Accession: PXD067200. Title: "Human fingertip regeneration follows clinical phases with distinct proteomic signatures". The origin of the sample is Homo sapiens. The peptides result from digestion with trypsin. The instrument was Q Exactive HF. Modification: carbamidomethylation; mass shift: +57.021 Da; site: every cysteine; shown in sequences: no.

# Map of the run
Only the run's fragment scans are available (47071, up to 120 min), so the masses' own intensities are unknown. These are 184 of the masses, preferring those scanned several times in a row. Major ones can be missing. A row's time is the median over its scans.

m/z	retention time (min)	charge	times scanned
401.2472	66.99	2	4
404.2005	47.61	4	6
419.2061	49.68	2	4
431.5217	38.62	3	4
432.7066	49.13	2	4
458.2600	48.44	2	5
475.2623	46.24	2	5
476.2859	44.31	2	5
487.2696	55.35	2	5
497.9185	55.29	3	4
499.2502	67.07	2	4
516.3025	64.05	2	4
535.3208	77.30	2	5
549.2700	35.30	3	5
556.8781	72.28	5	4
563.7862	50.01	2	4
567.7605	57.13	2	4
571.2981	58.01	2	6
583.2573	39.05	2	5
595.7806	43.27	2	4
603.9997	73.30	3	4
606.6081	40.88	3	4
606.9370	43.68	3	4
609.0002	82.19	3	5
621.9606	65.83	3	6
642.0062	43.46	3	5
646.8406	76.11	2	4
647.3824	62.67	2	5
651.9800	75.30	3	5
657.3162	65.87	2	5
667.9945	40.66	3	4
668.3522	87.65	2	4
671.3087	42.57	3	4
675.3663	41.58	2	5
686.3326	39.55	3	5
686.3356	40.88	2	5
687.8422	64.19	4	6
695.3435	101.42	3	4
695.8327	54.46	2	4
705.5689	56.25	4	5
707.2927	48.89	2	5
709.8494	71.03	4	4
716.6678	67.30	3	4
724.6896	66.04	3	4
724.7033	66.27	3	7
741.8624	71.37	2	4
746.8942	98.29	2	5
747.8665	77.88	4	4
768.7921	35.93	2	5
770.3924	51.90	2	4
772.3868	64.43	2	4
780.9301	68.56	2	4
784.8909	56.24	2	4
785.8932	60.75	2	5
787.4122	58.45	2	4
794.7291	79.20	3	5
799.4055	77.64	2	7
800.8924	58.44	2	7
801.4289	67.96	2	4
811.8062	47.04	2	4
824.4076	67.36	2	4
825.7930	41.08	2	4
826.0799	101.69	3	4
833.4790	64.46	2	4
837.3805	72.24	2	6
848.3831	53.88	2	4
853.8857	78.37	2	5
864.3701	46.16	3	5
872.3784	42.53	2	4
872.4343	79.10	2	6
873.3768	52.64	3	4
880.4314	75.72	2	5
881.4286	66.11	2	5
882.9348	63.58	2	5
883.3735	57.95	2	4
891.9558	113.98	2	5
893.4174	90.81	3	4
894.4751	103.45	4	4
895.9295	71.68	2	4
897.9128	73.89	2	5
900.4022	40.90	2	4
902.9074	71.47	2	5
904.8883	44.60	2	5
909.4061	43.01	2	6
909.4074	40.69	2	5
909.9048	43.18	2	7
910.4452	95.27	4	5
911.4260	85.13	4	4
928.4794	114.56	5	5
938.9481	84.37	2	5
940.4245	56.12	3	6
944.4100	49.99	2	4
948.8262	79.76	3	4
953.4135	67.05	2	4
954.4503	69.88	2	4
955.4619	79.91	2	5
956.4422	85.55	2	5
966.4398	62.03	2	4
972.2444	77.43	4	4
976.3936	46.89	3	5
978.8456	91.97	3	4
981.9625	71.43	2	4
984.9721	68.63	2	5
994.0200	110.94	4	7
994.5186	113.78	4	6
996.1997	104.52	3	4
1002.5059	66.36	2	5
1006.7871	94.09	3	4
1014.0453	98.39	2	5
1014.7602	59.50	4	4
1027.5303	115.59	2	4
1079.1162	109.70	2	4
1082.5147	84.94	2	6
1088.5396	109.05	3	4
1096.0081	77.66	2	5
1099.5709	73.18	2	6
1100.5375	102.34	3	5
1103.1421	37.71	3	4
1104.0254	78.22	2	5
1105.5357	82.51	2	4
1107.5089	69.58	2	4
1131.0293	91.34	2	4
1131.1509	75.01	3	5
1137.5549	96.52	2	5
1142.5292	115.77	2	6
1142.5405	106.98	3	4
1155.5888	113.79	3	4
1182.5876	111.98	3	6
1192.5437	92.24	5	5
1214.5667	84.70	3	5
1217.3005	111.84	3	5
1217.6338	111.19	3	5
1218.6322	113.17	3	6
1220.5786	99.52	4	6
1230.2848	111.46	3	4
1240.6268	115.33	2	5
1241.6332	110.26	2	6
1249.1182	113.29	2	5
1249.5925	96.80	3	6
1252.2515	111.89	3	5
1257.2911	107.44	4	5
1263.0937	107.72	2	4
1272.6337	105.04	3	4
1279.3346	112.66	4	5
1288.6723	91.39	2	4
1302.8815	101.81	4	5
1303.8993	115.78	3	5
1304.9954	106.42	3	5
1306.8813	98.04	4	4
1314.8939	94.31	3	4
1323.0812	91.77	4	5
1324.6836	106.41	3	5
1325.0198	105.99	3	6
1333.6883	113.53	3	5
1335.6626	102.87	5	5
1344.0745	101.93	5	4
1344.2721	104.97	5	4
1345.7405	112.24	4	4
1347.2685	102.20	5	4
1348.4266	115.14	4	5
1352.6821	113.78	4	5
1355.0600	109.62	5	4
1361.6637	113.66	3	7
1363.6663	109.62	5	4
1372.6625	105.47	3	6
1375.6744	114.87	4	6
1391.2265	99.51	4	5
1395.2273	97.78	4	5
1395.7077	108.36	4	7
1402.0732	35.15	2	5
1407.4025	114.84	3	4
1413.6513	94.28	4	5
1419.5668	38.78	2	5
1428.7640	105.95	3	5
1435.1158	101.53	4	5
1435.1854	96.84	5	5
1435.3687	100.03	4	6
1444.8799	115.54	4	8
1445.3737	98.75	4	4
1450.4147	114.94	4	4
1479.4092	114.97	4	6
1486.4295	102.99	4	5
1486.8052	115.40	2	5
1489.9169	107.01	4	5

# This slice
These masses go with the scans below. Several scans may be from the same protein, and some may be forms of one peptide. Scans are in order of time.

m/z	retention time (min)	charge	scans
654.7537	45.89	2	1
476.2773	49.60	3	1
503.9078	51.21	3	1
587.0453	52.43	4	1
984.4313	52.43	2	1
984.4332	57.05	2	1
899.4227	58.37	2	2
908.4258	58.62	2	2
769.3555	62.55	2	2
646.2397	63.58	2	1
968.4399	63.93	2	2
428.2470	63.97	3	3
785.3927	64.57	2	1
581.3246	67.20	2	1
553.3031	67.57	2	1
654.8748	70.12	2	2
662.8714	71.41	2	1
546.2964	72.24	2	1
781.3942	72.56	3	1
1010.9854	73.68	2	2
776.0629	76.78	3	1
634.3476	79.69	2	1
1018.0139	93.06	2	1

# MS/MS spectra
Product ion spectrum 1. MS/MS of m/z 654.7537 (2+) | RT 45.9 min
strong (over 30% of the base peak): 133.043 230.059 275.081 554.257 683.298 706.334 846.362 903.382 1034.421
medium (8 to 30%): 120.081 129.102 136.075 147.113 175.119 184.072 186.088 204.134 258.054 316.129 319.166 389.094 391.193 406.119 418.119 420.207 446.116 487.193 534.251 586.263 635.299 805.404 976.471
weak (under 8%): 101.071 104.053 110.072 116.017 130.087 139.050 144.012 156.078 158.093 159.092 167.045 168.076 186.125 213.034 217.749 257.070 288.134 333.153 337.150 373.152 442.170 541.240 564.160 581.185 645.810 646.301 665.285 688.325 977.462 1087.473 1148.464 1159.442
Peak annotations: y1 +R (175.119) | y3 +SE (391.193) | y4 +Y (554.257) | y5 +E (683.298) | y6 +Y (846.362) | y7 +G (903.382) | y8 +M (1034.421) | y9 +N (1148.464) | b2 +CN (275.081) | b3 +M (406.119) | y1-NH3 (158.093) | y5-H2O (665.285) | b2-H2O (257.070) | b2-NH3 (258.054) | b3-NH3 (389.094) | b4-NH3 (446.116) | a1 (133.043) | Imm-M (104.053) | Imm-Y (136.075)
Call: CNMGYEYSER [0.99]
From: Complement factor H (CFH, P08603)

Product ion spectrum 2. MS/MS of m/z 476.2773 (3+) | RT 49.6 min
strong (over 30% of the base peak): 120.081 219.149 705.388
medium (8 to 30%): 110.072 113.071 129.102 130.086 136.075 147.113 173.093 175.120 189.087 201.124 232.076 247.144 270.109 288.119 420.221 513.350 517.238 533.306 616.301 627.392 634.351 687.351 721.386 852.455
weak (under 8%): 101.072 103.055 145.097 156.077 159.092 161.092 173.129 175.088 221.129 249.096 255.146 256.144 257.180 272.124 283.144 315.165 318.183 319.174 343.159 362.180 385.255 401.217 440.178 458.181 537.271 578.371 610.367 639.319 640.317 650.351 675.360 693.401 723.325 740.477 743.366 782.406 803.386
Peak annotations: y1 +K (147.113) | y4 +PLR (513.350) | y4 2+ (257.180) | y5 +N (627.392) | y6 +L (740.477) | b3 +KGE (315.165) | b4 +W(ox) (517.238) | b5 +V (616.301) | b6 +A (687.351) | y1-H2O (129.102) | y1-NH3 (130.086) | y5-NH3 (610.367) | Imm-W (159.092)
Call: KGEW(ox)VALNPLRK [0.90]
From: Complement factor H (CFH, P08603)

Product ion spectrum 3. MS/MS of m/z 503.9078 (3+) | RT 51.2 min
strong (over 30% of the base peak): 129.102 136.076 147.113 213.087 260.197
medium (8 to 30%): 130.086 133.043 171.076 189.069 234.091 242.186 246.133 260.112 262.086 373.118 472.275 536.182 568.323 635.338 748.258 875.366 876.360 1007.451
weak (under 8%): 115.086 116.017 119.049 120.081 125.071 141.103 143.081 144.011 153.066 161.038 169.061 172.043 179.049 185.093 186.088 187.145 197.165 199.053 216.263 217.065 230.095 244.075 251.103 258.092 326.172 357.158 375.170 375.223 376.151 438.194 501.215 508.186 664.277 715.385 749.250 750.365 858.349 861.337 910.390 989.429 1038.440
Peak annotations: y1 +K (147.113) | y2 +I (260.197) | y3 +D (375.223) | y4 +P (472.275) | y5 +Y (635.338) | y6 +D (750.365) | y7 +C (910.390) | y8 +P (1007.451) | b2 +CT (262.086) | b3 +L (375.170) | b7 (875.366) | b7 2+ (438.194) | b8 +Y (1038.440) | y1-H2O (129.102) | y1-NH3 (130.086) | y2-H2O (242.186) | y8-H2O (989.429) | b2-H2O (244.075) | b3-H2O (357.158) | b7-NH3 (858.349) | a1 (133.043) | a2 (234.091) | PD-CO internal (185.093) | PD internal (213.087) | PC-CO internal (230.095) | PC internal (258.092) | PDI internal (326.172) | PCD internal (373.118) | DYP internal (376.151) | KPCD internal (501.215) | PCDY internal (536.182) | PCDYPD internal (748.258) | Imm-Y (136.076)
Call: CTLKPCDYPDIK [0.99]
From: Complement factor H (CFH, P08603)

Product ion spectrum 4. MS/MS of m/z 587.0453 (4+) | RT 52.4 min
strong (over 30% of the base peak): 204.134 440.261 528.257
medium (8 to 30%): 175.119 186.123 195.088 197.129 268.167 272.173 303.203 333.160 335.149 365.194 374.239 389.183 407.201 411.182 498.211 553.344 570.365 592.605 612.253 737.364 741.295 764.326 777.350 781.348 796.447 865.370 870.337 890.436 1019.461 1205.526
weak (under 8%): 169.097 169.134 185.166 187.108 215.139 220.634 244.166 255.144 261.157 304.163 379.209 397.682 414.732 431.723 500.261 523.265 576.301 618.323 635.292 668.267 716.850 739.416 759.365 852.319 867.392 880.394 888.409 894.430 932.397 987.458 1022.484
Peak annotations: y2 +GK (204.134) | y3 +V (303.203) | y4 +A (374.239) | y6 +PV (570.365) | b2 +HG (195.088) | b4 +GL (365.194) | b5 +Y (528.257) | b6 2+ +H (333.160) | b7 2+ +E (397.682) | b14 2+ (888.409) | b14 3+ (592.605) | y2-H2O (186.123) | y2-NH3 (187.108) | a5 (500.261) | PVA internal (268.167)
Call: HGGLYHEN(deam)M(ox)RRPYFPVAVGK [0.90]
From: Complement factor H (CFH, P08603)

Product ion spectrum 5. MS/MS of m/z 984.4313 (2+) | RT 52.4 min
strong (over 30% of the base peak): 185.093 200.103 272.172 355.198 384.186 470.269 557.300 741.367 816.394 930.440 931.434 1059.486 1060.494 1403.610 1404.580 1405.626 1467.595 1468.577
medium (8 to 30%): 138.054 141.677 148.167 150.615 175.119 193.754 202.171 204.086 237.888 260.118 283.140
Peak annotations: y1 +R (175.119) | y2 +P (272.172) | y4 +PT (470.269) | y5 +S (557.300) | y7 +GW(ox) (816.394) | y8 +N (930.440) | y9 +E (1059.486) | y12 +TCM(ox) (1467.595) | b2 +AQ (200.103) | y6-H2O (741.367) | b3-H2O (283.140) | b4-H2O (384.186) | SP internal (185.093) | y9 13C (1060.494)
Call: AQTTVTCM(ox)ENGW(ox)SPTPR [0.75]
From: Complement factor H (CFH, P08603), if the peptide is right

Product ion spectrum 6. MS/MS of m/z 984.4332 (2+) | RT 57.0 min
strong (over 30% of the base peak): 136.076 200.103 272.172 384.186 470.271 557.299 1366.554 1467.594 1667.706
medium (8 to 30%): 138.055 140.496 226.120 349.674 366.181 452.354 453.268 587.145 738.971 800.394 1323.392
Peak annotations: y2 +PR (272.172) | y4 +PT (470.271) | y5 +S (557.299) | y7 +GW (800.394) | y11 (1366.554) | y12 +T (1467.594) | y14 +TV (1667.706) | b2 +AQ (200.103) | b4-H2O (384.186)
Call: AQTTVTCM(diox)ENGWSPTPR [0.85]
From: Complement factor H (CFH, P08603)

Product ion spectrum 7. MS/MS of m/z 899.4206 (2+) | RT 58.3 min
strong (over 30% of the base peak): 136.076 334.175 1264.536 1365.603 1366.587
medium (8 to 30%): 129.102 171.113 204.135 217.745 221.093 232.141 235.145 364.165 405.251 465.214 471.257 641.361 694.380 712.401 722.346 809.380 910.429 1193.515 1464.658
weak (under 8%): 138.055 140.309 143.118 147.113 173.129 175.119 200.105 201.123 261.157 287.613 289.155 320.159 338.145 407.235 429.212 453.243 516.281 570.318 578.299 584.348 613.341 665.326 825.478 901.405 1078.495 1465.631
Peak annotations: y1 +K (147.113) | y2 +G (204.135) | y3 +C (364.165) | y4 +T (465.214) | y5 +I (578.299) | y6 +S (665.326) | y7 +G (722.346) | y8 +S (809.380) | y9 +T (910.429) | y11 +GE(-h2o) (1078.495) | y12 +D (1193.515) | y13 +A (1264.536) | y14 +T (1365.603) | y15 +V (1464.658) | b2 +LG (171.113) | b3 +Y (334.175) | y1-H2O (129.102) | b5-H2O (516.281) | a2 (143.118) | VT-CO internal (173.129) | VT internal (201.123) | GY internal (221.093) | GYV internal (320.159) | Imm-Y (136.076)
Call: LGYVTADGE(-h2o)TSGSITCGK [0.50] or LGYVTAD(-h2o)GETSGSITCGK [0.35]
These differ only in where the modification sits.
From: Complement factor H (CFH, P08603)

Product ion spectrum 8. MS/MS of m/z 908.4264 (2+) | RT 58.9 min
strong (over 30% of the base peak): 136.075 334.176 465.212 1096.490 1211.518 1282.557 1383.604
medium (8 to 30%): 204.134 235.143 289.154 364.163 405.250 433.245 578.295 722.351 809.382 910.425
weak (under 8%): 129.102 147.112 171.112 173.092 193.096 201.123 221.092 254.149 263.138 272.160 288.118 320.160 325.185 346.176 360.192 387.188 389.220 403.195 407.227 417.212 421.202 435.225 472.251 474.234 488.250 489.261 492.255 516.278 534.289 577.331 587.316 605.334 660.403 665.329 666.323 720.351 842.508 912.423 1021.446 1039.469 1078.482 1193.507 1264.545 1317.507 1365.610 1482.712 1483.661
Peak annotations: y1 +K (147.112) | y2 +G (204.134) | y3 +C (364.163) | y4 +T (465.212) | y5 +I (578.295) | y6 +S (665.329) | y7 +G (722.351) | y8 +S (809.382) | y9 +T (910.425) | y10 +E (1039.469) | y11 +G (1096.490) | y12 +D (1211.518) | y13 +A (1282.557) | y14 +T (1383.604) | b2 +LG (171.112) | b3 +Y (334.176) | b4 +V (433.245) | b5 +T (534.289) | b6 +A (605.334) | b7 +D (720.351) | y1-H2O (129.102) | y11-H2O (1078.482) | y12-H2O (1193.507) | y13-H2O (1264.545) | b5-H2O (516.278) | b6-H2O (587.316) | a4 (405.250) | a6 (577.331) | TA internal (173.092) | GY-CO internal (193.096) | VT internal (201.123) | GY internal (221.092) | YV-CO internal (235.143) | VTA-H2O internal (254.149) | YV internal (263.138) | VTA internal (272.160) | TAD internal (288.118) | GYV internal (320.160) | VTAD internal (387.188) | YVTA internal (435.225) | Imm-Y (136.075)
Call: LGYVTADGETSGSITCGK [0.99]
From: Complement factor H (CFH, P08603)

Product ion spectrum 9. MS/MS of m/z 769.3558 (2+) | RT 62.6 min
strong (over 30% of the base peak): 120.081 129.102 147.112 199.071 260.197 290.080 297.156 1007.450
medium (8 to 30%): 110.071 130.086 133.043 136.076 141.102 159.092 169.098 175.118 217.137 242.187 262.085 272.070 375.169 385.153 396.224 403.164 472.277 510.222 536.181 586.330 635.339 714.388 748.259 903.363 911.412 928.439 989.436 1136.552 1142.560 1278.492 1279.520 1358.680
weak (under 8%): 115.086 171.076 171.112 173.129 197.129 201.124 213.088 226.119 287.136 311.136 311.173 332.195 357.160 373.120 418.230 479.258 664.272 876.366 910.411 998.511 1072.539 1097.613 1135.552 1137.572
Compared with scan 3, the neutral mass is about 28.00 Da heavier. Shared peaks include that scan's y1, y2, y4, y5 and y8. Moved by the same mass: that scan's b2 to 290.080, b3 to 403.164, b7 to 903.363.
Peak annotations: y1 +K (147.112) | y2 +I (260.197) | y4 +PD (472.277) | y5 +Y (635.339) | y8 +PCD (1007.450) | y9 +K (1135.552) | b2 +(fo)-CT (290.080) | b3 +L (403.164) | b7 (903.363) | y1-H2O (129.102) | y1-NH3 (130.086) | y2-H2O (242.187) | y8-H2O (989.436) | b2-H2O (272.070) | b3-H2O (385.153) | a2 (262.085) | a3 (375.169) | PD internal (213.088) | PCD internal (373.120) | PCDY internal (536.181) | PCDYPD internal (748.259) | Imm-C(cam) (133.043) | Imm-Y (136.076)
Call: (fo)-CTLKPCDYPDIK [0.75] or CT(fo)LKPCDYPDIK [0.10]
These differ only in where the modification sits.
From: Complement factor H (CFH, P08603)

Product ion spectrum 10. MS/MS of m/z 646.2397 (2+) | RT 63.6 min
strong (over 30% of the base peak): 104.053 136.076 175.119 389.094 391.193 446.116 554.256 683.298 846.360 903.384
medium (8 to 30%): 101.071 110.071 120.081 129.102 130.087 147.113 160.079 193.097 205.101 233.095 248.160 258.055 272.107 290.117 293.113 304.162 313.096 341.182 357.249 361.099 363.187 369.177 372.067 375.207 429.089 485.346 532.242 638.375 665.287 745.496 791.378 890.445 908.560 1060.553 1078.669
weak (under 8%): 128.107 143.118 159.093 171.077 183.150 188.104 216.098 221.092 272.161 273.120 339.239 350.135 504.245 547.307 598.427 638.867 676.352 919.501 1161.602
Relative to scan 1, the neutral mass is about 17.03 Da lighter. Shared peaks include scan 1's y1, y3, y4, y5, y6 and y7. Shifted by that mass: scan 1's b2 to 258.055, b3 to 389.094.
Peak annotations: y1 +R (175.119) | y2 +E (304.162) | y3 +S (391.193) | y4 +Y (554.256) | y5 +E (683.298) | y6 +Y (846.360) | y7 +G (903.384) | b2 +CN(-nh3) (258.055) | b3 +M (389.094) | b4 +G (446.116) | y5-H2O (665.287) | b3-NH3 (372.067) | b4-NH3 (429.089) | a3 (361.099) | GY-CO internal (193.097) | GY internal (221.092) | YE internal (293.113) | GYE internal (350.135) | Imm-M (104.053) | Imm-Y (136.076)
Call: CN(-nh3)MGYEYSER [0.70]
From: Complement factor H (CFH, P08603), if the peptide is right

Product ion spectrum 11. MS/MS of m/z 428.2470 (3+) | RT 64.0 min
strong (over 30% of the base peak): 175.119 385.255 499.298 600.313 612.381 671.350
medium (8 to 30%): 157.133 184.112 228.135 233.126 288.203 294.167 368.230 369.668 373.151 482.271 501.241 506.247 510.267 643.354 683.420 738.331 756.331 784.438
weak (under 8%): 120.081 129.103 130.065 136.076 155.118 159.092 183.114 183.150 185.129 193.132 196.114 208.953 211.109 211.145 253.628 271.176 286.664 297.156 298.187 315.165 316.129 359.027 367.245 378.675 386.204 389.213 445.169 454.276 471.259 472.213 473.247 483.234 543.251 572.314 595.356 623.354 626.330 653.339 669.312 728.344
Peak annotations: y1 +R (175.119) | y2 +L (288.203) | y3 +P (385.255) | y3 2+ (193.132) | y4 +N (499.298) | y5 +L (612.381) | y6 +A (683.420) | b3 +KGE (315.165) | b4 +W (501.241) | b5 +V (600.313) | b6 +A (671.350) | b7 +L (784.438) | y2-NH3 (271.176) | y3-H2O (367.245) | y3-NH3 (368.230) | y4-NH3 (482.271) | y5-NH3 (595.356) | b3-H2O (297.156) | b4-H2O (483.234) | b6-H2O (653.339) | a4 (473.247) | a5 (572.314) | a6 (643.354) | AL-CO internal (157.133) | PL-CO internal (183.150) | AL internal (185.129) | PL internal (211.145) | LN internal (228.135) | EW internal (316.129) | GEW internal (373.151) | Imm-W (159.092)
Call: KGEWVALNPLR [0.99]
From: Complement factor H (CFH, P08603)

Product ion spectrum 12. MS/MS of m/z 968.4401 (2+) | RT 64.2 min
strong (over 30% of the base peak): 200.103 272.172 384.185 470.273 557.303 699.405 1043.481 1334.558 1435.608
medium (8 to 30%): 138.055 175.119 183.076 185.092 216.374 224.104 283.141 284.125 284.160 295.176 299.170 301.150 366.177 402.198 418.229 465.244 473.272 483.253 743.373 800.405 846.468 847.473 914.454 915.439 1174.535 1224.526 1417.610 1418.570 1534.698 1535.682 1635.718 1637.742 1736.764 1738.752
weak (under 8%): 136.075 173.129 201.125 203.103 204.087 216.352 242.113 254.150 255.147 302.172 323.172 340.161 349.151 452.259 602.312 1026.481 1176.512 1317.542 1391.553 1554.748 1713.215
Relative to scan 6, this peptide measures about 31.99 Da lighter. Recurring here: that scan's b2, y2, y4, y5 and y7. Moved by the same mass: scan 6's y11 to 1334.558, y12 to 1435.608, y14 to 1635.718.
Peak annotations: y1 +R (175.119) | y2 +P (272.172) | y4 +PT (470.273) | y5 +S (557.303) | y6 +W (743.373) | y7 +G (800.405) | y8 +N (914.454) | y9 +E (1043.481) | y10 +M (1174.535) | y11 +C (1334.558) | y12 +T (1435.608) | y13 +V (1534.698) | y14 +T (1635.718) | y15 +T (1736.764) | b2 +AQ (200.103) | b3 +T (301.150) | b4 +T (402.198) | b6 +VT (602.312) | y2-NH3 (255.147) | y4-H2O (452.259) | y11-NH3 (1317.542) | y12-H2O (1417.610) | y12-NH3 (1418.570) | b2-NH3 (183.076) | b3-H2O (283.141) | b3-NH3 (284.125) | b4-H2O (384.185) | b5-H2O (483.253) | TV-CO internal (173.129) | SP internal (185.092) | TV internal (201.125) | TT internal (203.103) | TTV-H2O internal (284.160) | TTV internal (302.172)
Call: AQTTVTCMENGWSPTPR [0.99]
From: Complement factor H (CFH, P08603)

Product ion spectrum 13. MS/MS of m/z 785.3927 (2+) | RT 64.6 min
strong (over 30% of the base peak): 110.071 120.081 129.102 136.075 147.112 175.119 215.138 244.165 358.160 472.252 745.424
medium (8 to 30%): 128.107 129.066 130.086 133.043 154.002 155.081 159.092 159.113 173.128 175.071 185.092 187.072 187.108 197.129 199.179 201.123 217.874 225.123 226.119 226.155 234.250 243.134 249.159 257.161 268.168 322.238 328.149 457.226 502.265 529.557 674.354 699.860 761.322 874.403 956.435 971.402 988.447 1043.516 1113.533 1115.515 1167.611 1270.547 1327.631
Peak annotations: y1 +K (147.112) | y2 +P (244.165) | y7 (745.424) | y10 +ACH (1113.533) | y12 +DV (1327.631) | b2 +(ac)-SI (243.134) | b3 +D (358.160) | b4 +V (457.226) | y1-H2O (129.102) | y1-NH3 (130.086) | y2-H2O (226.155) | b2-H2O (225.123) | a2 (215.138) | PGYAL internal (502.265) | Imm-H (110.071) | Imm-C(cam) (133.043) | Imm-Y (136.075)
Call: (ac)-SIDVACHPGYALPK [0.40]
From: Complement factor H (CFH, P08603), if the peptide is right

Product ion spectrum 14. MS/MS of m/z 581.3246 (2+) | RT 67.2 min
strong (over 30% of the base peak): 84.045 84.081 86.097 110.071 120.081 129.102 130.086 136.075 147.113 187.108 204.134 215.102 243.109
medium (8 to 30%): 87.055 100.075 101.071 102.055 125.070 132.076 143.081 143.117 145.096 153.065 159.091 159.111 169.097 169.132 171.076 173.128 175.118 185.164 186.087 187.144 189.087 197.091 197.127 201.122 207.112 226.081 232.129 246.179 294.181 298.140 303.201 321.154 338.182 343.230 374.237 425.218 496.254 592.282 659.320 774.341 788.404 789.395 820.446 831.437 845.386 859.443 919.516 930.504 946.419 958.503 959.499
Relative to scan 4, the neutral mass is about 1183.52 Da lighter. Shared peaks include scan 4's y2, y3 and y4.
Peak annotations: y1 +K (147.113) | y2 +G (204.134) | y3 +V (303.201) | y4 +A (374.237) | b4 (592.282) | b6 +PV (788.404) | b7 +A (859.443) | b8 +V (958.503) | y1-H2O (129.102) | y1-NH3 (130.086) | y2-NH3 (187.108) | Imm-K-NH3 (84.081) | Imm-F (120.081) | Imm-Y (136.075) | b8 13C (959.499)
Call: (fo)-RPYFPVAVGK [0.65]
From: Complement factor H (CFH, P08603) (or a close relative), if the peptide is right

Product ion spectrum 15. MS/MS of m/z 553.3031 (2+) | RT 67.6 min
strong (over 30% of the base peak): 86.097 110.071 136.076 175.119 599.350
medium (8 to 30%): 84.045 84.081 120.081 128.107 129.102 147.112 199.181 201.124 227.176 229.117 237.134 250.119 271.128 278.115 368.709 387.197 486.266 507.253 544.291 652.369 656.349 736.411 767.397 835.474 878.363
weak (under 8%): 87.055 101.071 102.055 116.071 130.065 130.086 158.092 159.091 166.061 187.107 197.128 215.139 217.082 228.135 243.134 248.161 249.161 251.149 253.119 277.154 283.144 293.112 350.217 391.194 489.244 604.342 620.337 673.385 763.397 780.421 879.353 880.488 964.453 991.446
Peak annotations: y1 +R (175.119) | y3 +PD (387.197) | y4 +V (486.266) | y5 +L (599.350) | y6 +H (736.411) | y6 2+ (368.709) | y7 +V (835.474) | b2 +(ac)-ID (271.128) | b4 +VH (507.253) | b5 +L (620.337) | y1-NH3 (158.092) | b2-H2O (253.119) | b4-H2O (489.244) | a1 (128.107) | a2 (243.134) | p-H2O 2+ (544.291) | VP internal (197.128) | VH internal (237.134) | HL internal (251.149) | VHL internal (350.217) | Imm-L/I (86.097) | Imm-H (110.071)
Call: (ac)-IDVHLVPDR [0.85]
From: Complement factor H (CFH, P08603)

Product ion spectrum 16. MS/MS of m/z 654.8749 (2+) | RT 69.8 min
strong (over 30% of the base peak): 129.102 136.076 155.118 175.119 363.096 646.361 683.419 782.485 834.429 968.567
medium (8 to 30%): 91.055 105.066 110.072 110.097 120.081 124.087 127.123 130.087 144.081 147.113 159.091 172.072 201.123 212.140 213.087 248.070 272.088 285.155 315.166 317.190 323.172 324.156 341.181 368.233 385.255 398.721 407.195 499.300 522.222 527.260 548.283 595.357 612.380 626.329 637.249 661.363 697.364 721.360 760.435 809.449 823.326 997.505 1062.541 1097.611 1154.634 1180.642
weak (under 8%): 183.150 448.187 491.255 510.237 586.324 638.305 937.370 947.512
Compared with scan 11, the neutral mass is about 26.02 Da heavier. Recurring here: scan 11's y1, y3, y4, y5 and y6. Moved by the same mass: scan 11's b3 to 341.181, b4 to 527.260, b5 to 626.329, b6 to 697.364.
Peak annotations: y1 +R (175.119) | y3 +PL (385.255) | y4 +N (499.300) | y5 +L (612.380) | y6 +A (683.419) | y7 +V (782.485) | y8 +W (968.567) | y9 +E (1097.611) | y10 +G (1154.634) | b1 +(+26)-K (155.118) | b2 +G (212.140) | b3 +E (341.181) | b4 +W (527.260) | b5 +V (626.329) | b6 +A (697.364) | y3-NH3 (368.233) | y5-NH3 (595.357) | b3-H2O (323.172) | b3-NH3 (324.156) | b4-NH3 (510.237) | a1 (127.123) | p-NH3 2+ (646.361) | Imm-W (159.091)
Call: (+26)-KGEWVALNPLR [0.90]
From: Complement factor H (CFH, P08603)

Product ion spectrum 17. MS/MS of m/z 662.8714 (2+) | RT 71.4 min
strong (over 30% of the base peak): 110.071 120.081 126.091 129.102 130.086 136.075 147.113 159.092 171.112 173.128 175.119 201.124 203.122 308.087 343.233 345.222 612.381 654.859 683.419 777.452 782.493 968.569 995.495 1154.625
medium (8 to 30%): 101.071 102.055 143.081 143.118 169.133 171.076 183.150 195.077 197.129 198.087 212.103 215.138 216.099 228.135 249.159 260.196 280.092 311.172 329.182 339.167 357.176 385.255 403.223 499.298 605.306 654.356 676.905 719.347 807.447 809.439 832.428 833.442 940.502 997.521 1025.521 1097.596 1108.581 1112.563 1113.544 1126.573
Relative to scan 11, the neutral mass is about 42.01 Da heavier. Shared peaks include that scan's y1, y3, y4, y5 and y6. Shifted by that mass: that scan's b3 to 357.176.
Peak annotations: y1 +R (175.119) | y3 +PL (385.255) | y4 +N (499.298) | y5 +L (612.381) | y6 +A (683.419) | y7 +V (782.493) | y8 +W (968.569) | y10 +GE (1154.625) | b1 +(ac)-K (171.112) | b2 +G (228.135) | b3 +E (357.176) | b3-H2O (339.167) | a1 (143.118) | a3 (329.182) | p-NH3 2+ (654.356) | Imm-E (102.055) | Imm-W (159.092) | p-NH3 2+ 13C (654.859)
Call: (ac)-KGEWVALNPLR [0.70] or K(ac)GEWVALNPLR [0.20]
These differ only in where the modification sits.
From: Complement factor H (CFH, P08603)

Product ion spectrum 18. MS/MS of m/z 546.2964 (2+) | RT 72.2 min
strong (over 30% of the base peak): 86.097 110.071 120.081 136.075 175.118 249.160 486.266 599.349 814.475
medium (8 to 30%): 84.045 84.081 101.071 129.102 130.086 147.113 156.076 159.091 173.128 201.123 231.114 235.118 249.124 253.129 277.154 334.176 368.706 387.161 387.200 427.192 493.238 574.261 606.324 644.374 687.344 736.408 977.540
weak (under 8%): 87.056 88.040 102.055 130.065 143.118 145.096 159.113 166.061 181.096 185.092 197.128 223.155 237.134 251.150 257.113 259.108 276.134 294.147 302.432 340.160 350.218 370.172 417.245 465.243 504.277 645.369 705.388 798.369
Compared with scan 15, this peptide measures about 14.01 Da lighter. The peaks in common include scan 15's y1, y3, y4, y5, y6 and y6 2+. Shifted by that mass: that scan's b2 to 257.113, b4 to 493.238, b5 to 606.324.
Peak annotations: y1 +R (175.118) | y3 +PD (387.200) | y4 +V (486.266) | y5 +L (599.349) | y6 +H (736.408) | y6 2+ (368.706) | b2 +(fo)-ID (257.113) | b4 +VH (493.238) | b5 +L (606.324) | b6 +V (705.388) | y3-NH3 (370.172) | a4 (465.243) | VHL internal (350.218) | Imm-L/I (86.097) | Imm-D (88.040) | Imm-H (110.071)
Call: (fo)-IDVHLVPDR [0.80]
From: Complement factor H (CFH, P08603), if the peptide is right

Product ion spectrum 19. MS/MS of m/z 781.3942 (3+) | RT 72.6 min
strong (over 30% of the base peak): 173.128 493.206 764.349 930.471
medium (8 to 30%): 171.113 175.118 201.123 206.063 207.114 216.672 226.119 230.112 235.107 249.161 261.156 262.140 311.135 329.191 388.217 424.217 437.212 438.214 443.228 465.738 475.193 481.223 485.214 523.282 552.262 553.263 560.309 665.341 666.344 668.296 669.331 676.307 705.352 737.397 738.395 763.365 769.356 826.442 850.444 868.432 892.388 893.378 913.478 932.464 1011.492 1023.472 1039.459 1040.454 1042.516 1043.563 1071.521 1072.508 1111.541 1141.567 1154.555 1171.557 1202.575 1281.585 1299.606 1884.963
Peak annotations: y2 +DK (262.140) | y6 (705.352) | y8 +PQ (930.471) | y8 2+ (465.738) | y9 +L (1043.563) | y18 2+ (1071.521) | b2 +SI (201.123) | b7 (769.356) | b8 +V (868.432) | b10 +W(ox)T (1171.557) | b11 +Q (1299.606) | y16-NH3 2+ (932.464) | b11-H2O (1281.585) | a2 (173.128) | PQCV internal (485.214)
Call: SITCIHGVW(ox)TQLPQCVAIDK [0.40]
From: Complement factor H (CFH, P08603), if the peptide is right

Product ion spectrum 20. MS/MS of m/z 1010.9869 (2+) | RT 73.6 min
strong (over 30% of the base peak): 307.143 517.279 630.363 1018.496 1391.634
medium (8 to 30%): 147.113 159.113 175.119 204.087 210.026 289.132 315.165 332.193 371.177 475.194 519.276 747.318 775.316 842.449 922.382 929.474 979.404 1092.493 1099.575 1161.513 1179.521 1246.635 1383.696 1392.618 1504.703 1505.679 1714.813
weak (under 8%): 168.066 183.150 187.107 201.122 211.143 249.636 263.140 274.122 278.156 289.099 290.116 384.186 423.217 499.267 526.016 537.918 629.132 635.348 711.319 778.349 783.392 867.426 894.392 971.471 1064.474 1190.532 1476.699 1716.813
Peak annotations: y1 +K (147.113) | y2 +C (307.143) | y4 +PI (517.279) | y5 +L (630.363) | y7 +PD (842.449) | y8 +S (929.474) | y10 +GL (1099.575) | y11 +F (1246.635) | y12 +H (1383.696) | b2 +SV (187.107) | b3 +Q (315.165) | b4 +C (475.194) | b6 +YH (775.316) | b7 +F (922.382) | b8 +G (979.404) | b9 +L (1092.493) | b10 +S (1179.521) | b13 +PDL (1504.703) | b15 +PI (1714.813) | y2-H2O (289.132) | y2-NH3 (290.116) | y4-H2O (499.267) | b10-H2O (1161.513) | a2 (159.113) | a6 (747.318) | a7 (894.392) | LP-CO internal (183.150) | LS internal (201.122) | LP internal (211.143) | IC internal (274.122)
Call: SVQCYHFGLSPDLPICK [0.99]
From: Complement factor H (CFH, P08603)

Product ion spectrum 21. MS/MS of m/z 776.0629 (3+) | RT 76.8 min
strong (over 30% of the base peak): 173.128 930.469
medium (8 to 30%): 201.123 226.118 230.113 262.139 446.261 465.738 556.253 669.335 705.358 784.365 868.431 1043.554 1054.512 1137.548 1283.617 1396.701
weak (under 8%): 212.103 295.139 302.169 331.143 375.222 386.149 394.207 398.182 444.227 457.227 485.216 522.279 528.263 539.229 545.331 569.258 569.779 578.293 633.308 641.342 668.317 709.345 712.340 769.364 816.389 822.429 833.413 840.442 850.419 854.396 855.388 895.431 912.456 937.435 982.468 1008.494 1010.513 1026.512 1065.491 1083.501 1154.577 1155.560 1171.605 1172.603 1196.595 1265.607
Peak annotations: y2 +DK (262.139) | y3 +I (375.222) | y4 +A (446.261) | y5 +V (545.331) | y6 +C (705.358) | y7 +Q (833.413) | y8 +P (930.469) | y8 2+ (465.738) | y9 +L (1043.554) | y9 2+ (522.279) | y10 +Q (1171.605) | b2 +SI (201.123) | b3 +T (302.169) | b6 +CIH (712.340) | b7 +G (769.364) | b8 +V (868.431) | b9 +W (1054.512) | b10 +T (1155.560) | b11 +Q (1283.617) | b12 +L (1396.701) | y7-NH3 (816.389) | y8-H2O (912.456) | y8-NH3 2+ (457.227) | y10-NH3 (1154.577) | b8-H2O (850.419) | b10-H2O (1137.548) | b11-H2O (1265.607) | b11-H2O 2+ (633.308) | a2 (173.128) | a8 (840.442) | a9 (1026.512) | TQ-H2O internal (212.103) | PQ internal (226.118) | TQ internal (230.113) | CVA internal (331.143) | PQC internal (386.149) | GVWT internal (444.227) | PQCV internal (485.216) | PQCVA internal (556.253) | PQCVAI internal (669.335) | y10 13C (1172.603)
Call: SITCIHGVWTQLPQCVAIDK [0.99]
From: Complement factor H (CFH, P08603)

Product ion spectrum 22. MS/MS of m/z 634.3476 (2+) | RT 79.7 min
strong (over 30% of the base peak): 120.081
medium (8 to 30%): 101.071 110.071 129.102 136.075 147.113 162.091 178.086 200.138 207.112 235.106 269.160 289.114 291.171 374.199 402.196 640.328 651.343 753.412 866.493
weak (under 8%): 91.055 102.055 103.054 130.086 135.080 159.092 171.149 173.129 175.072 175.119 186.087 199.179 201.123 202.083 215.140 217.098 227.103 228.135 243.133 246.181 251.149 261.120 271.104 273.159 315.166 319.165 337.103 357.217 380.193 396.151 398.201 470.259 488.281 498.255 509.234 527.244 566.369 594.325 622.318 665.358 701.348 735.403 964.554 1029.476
Peak annotations: y2 +HL (269.160) | y3 +E (398.201) | y4 +E (527.244) | y5 +L (640.328) | y6 +I (753.412) | y7 +I (866.493) | b2 +SS (175.072) | b3 +N (289.114) | b4 +L (402.196) | y2-H2O (251.149) | y3-H2O (380.193) | y4-H2O (509.234) | y5-H2O (622.318) | y6-H2O (735.403) | b3-H2O (271.104) | b5-NH3 (498.255) | a3 (261.120) | SNL internal (315.166) | EEH internal (396.151) | Imm-E (102.055) | Imm-H (110.071)
Call: SSNLIILEEHL [0.99]
From: Complement factor H (CFH, P08603)

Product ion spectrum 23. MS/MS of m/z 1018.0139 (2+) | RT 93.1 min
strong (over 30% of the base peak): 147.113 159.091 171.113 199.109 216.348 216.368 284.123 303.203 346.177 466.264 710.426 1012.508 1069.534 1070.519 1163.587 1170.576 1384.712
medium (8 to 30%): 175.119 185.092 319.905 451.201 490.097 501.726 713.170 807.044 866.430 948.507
Peak annotations: y1 +K (147.113) | y3 +GV (303.203) | y4 +Y (466.264) | y9 (1012.508) | y10 +G (1069.534) | y11 +T (1170.576) | y13 +TL (1384.712) | b2 +TP (199.109) | b3 +F (346.177) | a2 (171.113)
Call: TPFGTFTLTGGNVFEYGVK [0.99]
From: Complement factor H (CFH, P08603)

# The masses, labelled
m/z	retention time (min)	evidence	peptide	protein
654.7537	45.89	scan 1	CNMGYEYSER	CFH
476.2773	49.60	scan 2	KGEW(ox)VALNPLRK	CFH
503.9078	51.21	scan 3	CTLKPCDYPDIK	CFH
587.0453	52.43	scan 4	HGGLYHEN(deam)M(ox)RRPYFPVAVGK	CFH
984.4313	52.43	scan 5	AQTTVTCM(ox)ENGW(ox)SPTPR (uncertain)	CFH, if the peptide is right
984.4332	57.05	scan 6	AQTTVTCM(diox)ENGWSPTPR	CFH
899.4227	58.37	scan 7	LGYVTADGE(-h2o)TSGSITCGK (site uncertain)	CFH
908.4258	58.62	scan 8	LGYVTADGETSGSITCGK	CFH
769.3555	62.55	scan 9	(fo)-CTLKPCDYPDIK (site uncertain)	CFH
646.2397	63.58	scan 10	CN(-nh3)MGYEYSER (uncertain)	CFH, if the peptide is right
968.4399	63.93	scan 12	AQTTVTCMENGWSPTPR	CFH
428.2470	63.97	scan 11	KGEWVALNPLR	CFH
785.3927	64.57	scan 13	(ac)-SIDVACHPGYALPK (only a guess)	CFH, if the peptide is right
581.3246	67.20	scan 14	(fo)-RPYFPVAVGK (uncertain)	CFH (or a close relative), if the peptide is right
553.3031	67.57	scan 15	(ac)-IDVHLVPDR	CFH
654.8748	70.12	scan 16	(+26)-KGEWVALNPLR	CFH
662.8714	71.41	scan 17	(ac)-KGEWVALNPLR (site uncertain)	CFH
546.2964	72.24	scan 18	(fo)-IDVHLVPDR (uncertain)	CFH, if the peptide is right
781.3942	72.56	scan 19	SITCIHGVW(ox)TQLPQCVAIDK (only a guess)	CFH, if the peptide is right
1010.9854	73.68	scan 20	SVQCYHFGLSPDLPICK	CFH
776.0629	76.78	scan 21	SITCIHGVWTQLPQCVAIDK	CFH
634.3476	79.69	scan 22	SSNLIILEEHL	CFH
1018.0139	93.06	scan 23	TPFGTFTLTGGNVFEYGVK	CFH

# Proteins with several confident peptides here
- Scans 1, 2, 3, 4, 6, 7, 8, 9, 11, 12, 15, 16, 17, 20, 21, 22 and 23: 12 peptides of Complement factor H (CFH, P08603). These scans cover residues 68-79, 91-109, 237-246, 320-351, 425-441, 479-496, 574-582, 608-624, 730-749 and 755-765 of its 1231 residues. Scans 5, 10, 13, 14, 18 and 19 may belong here too.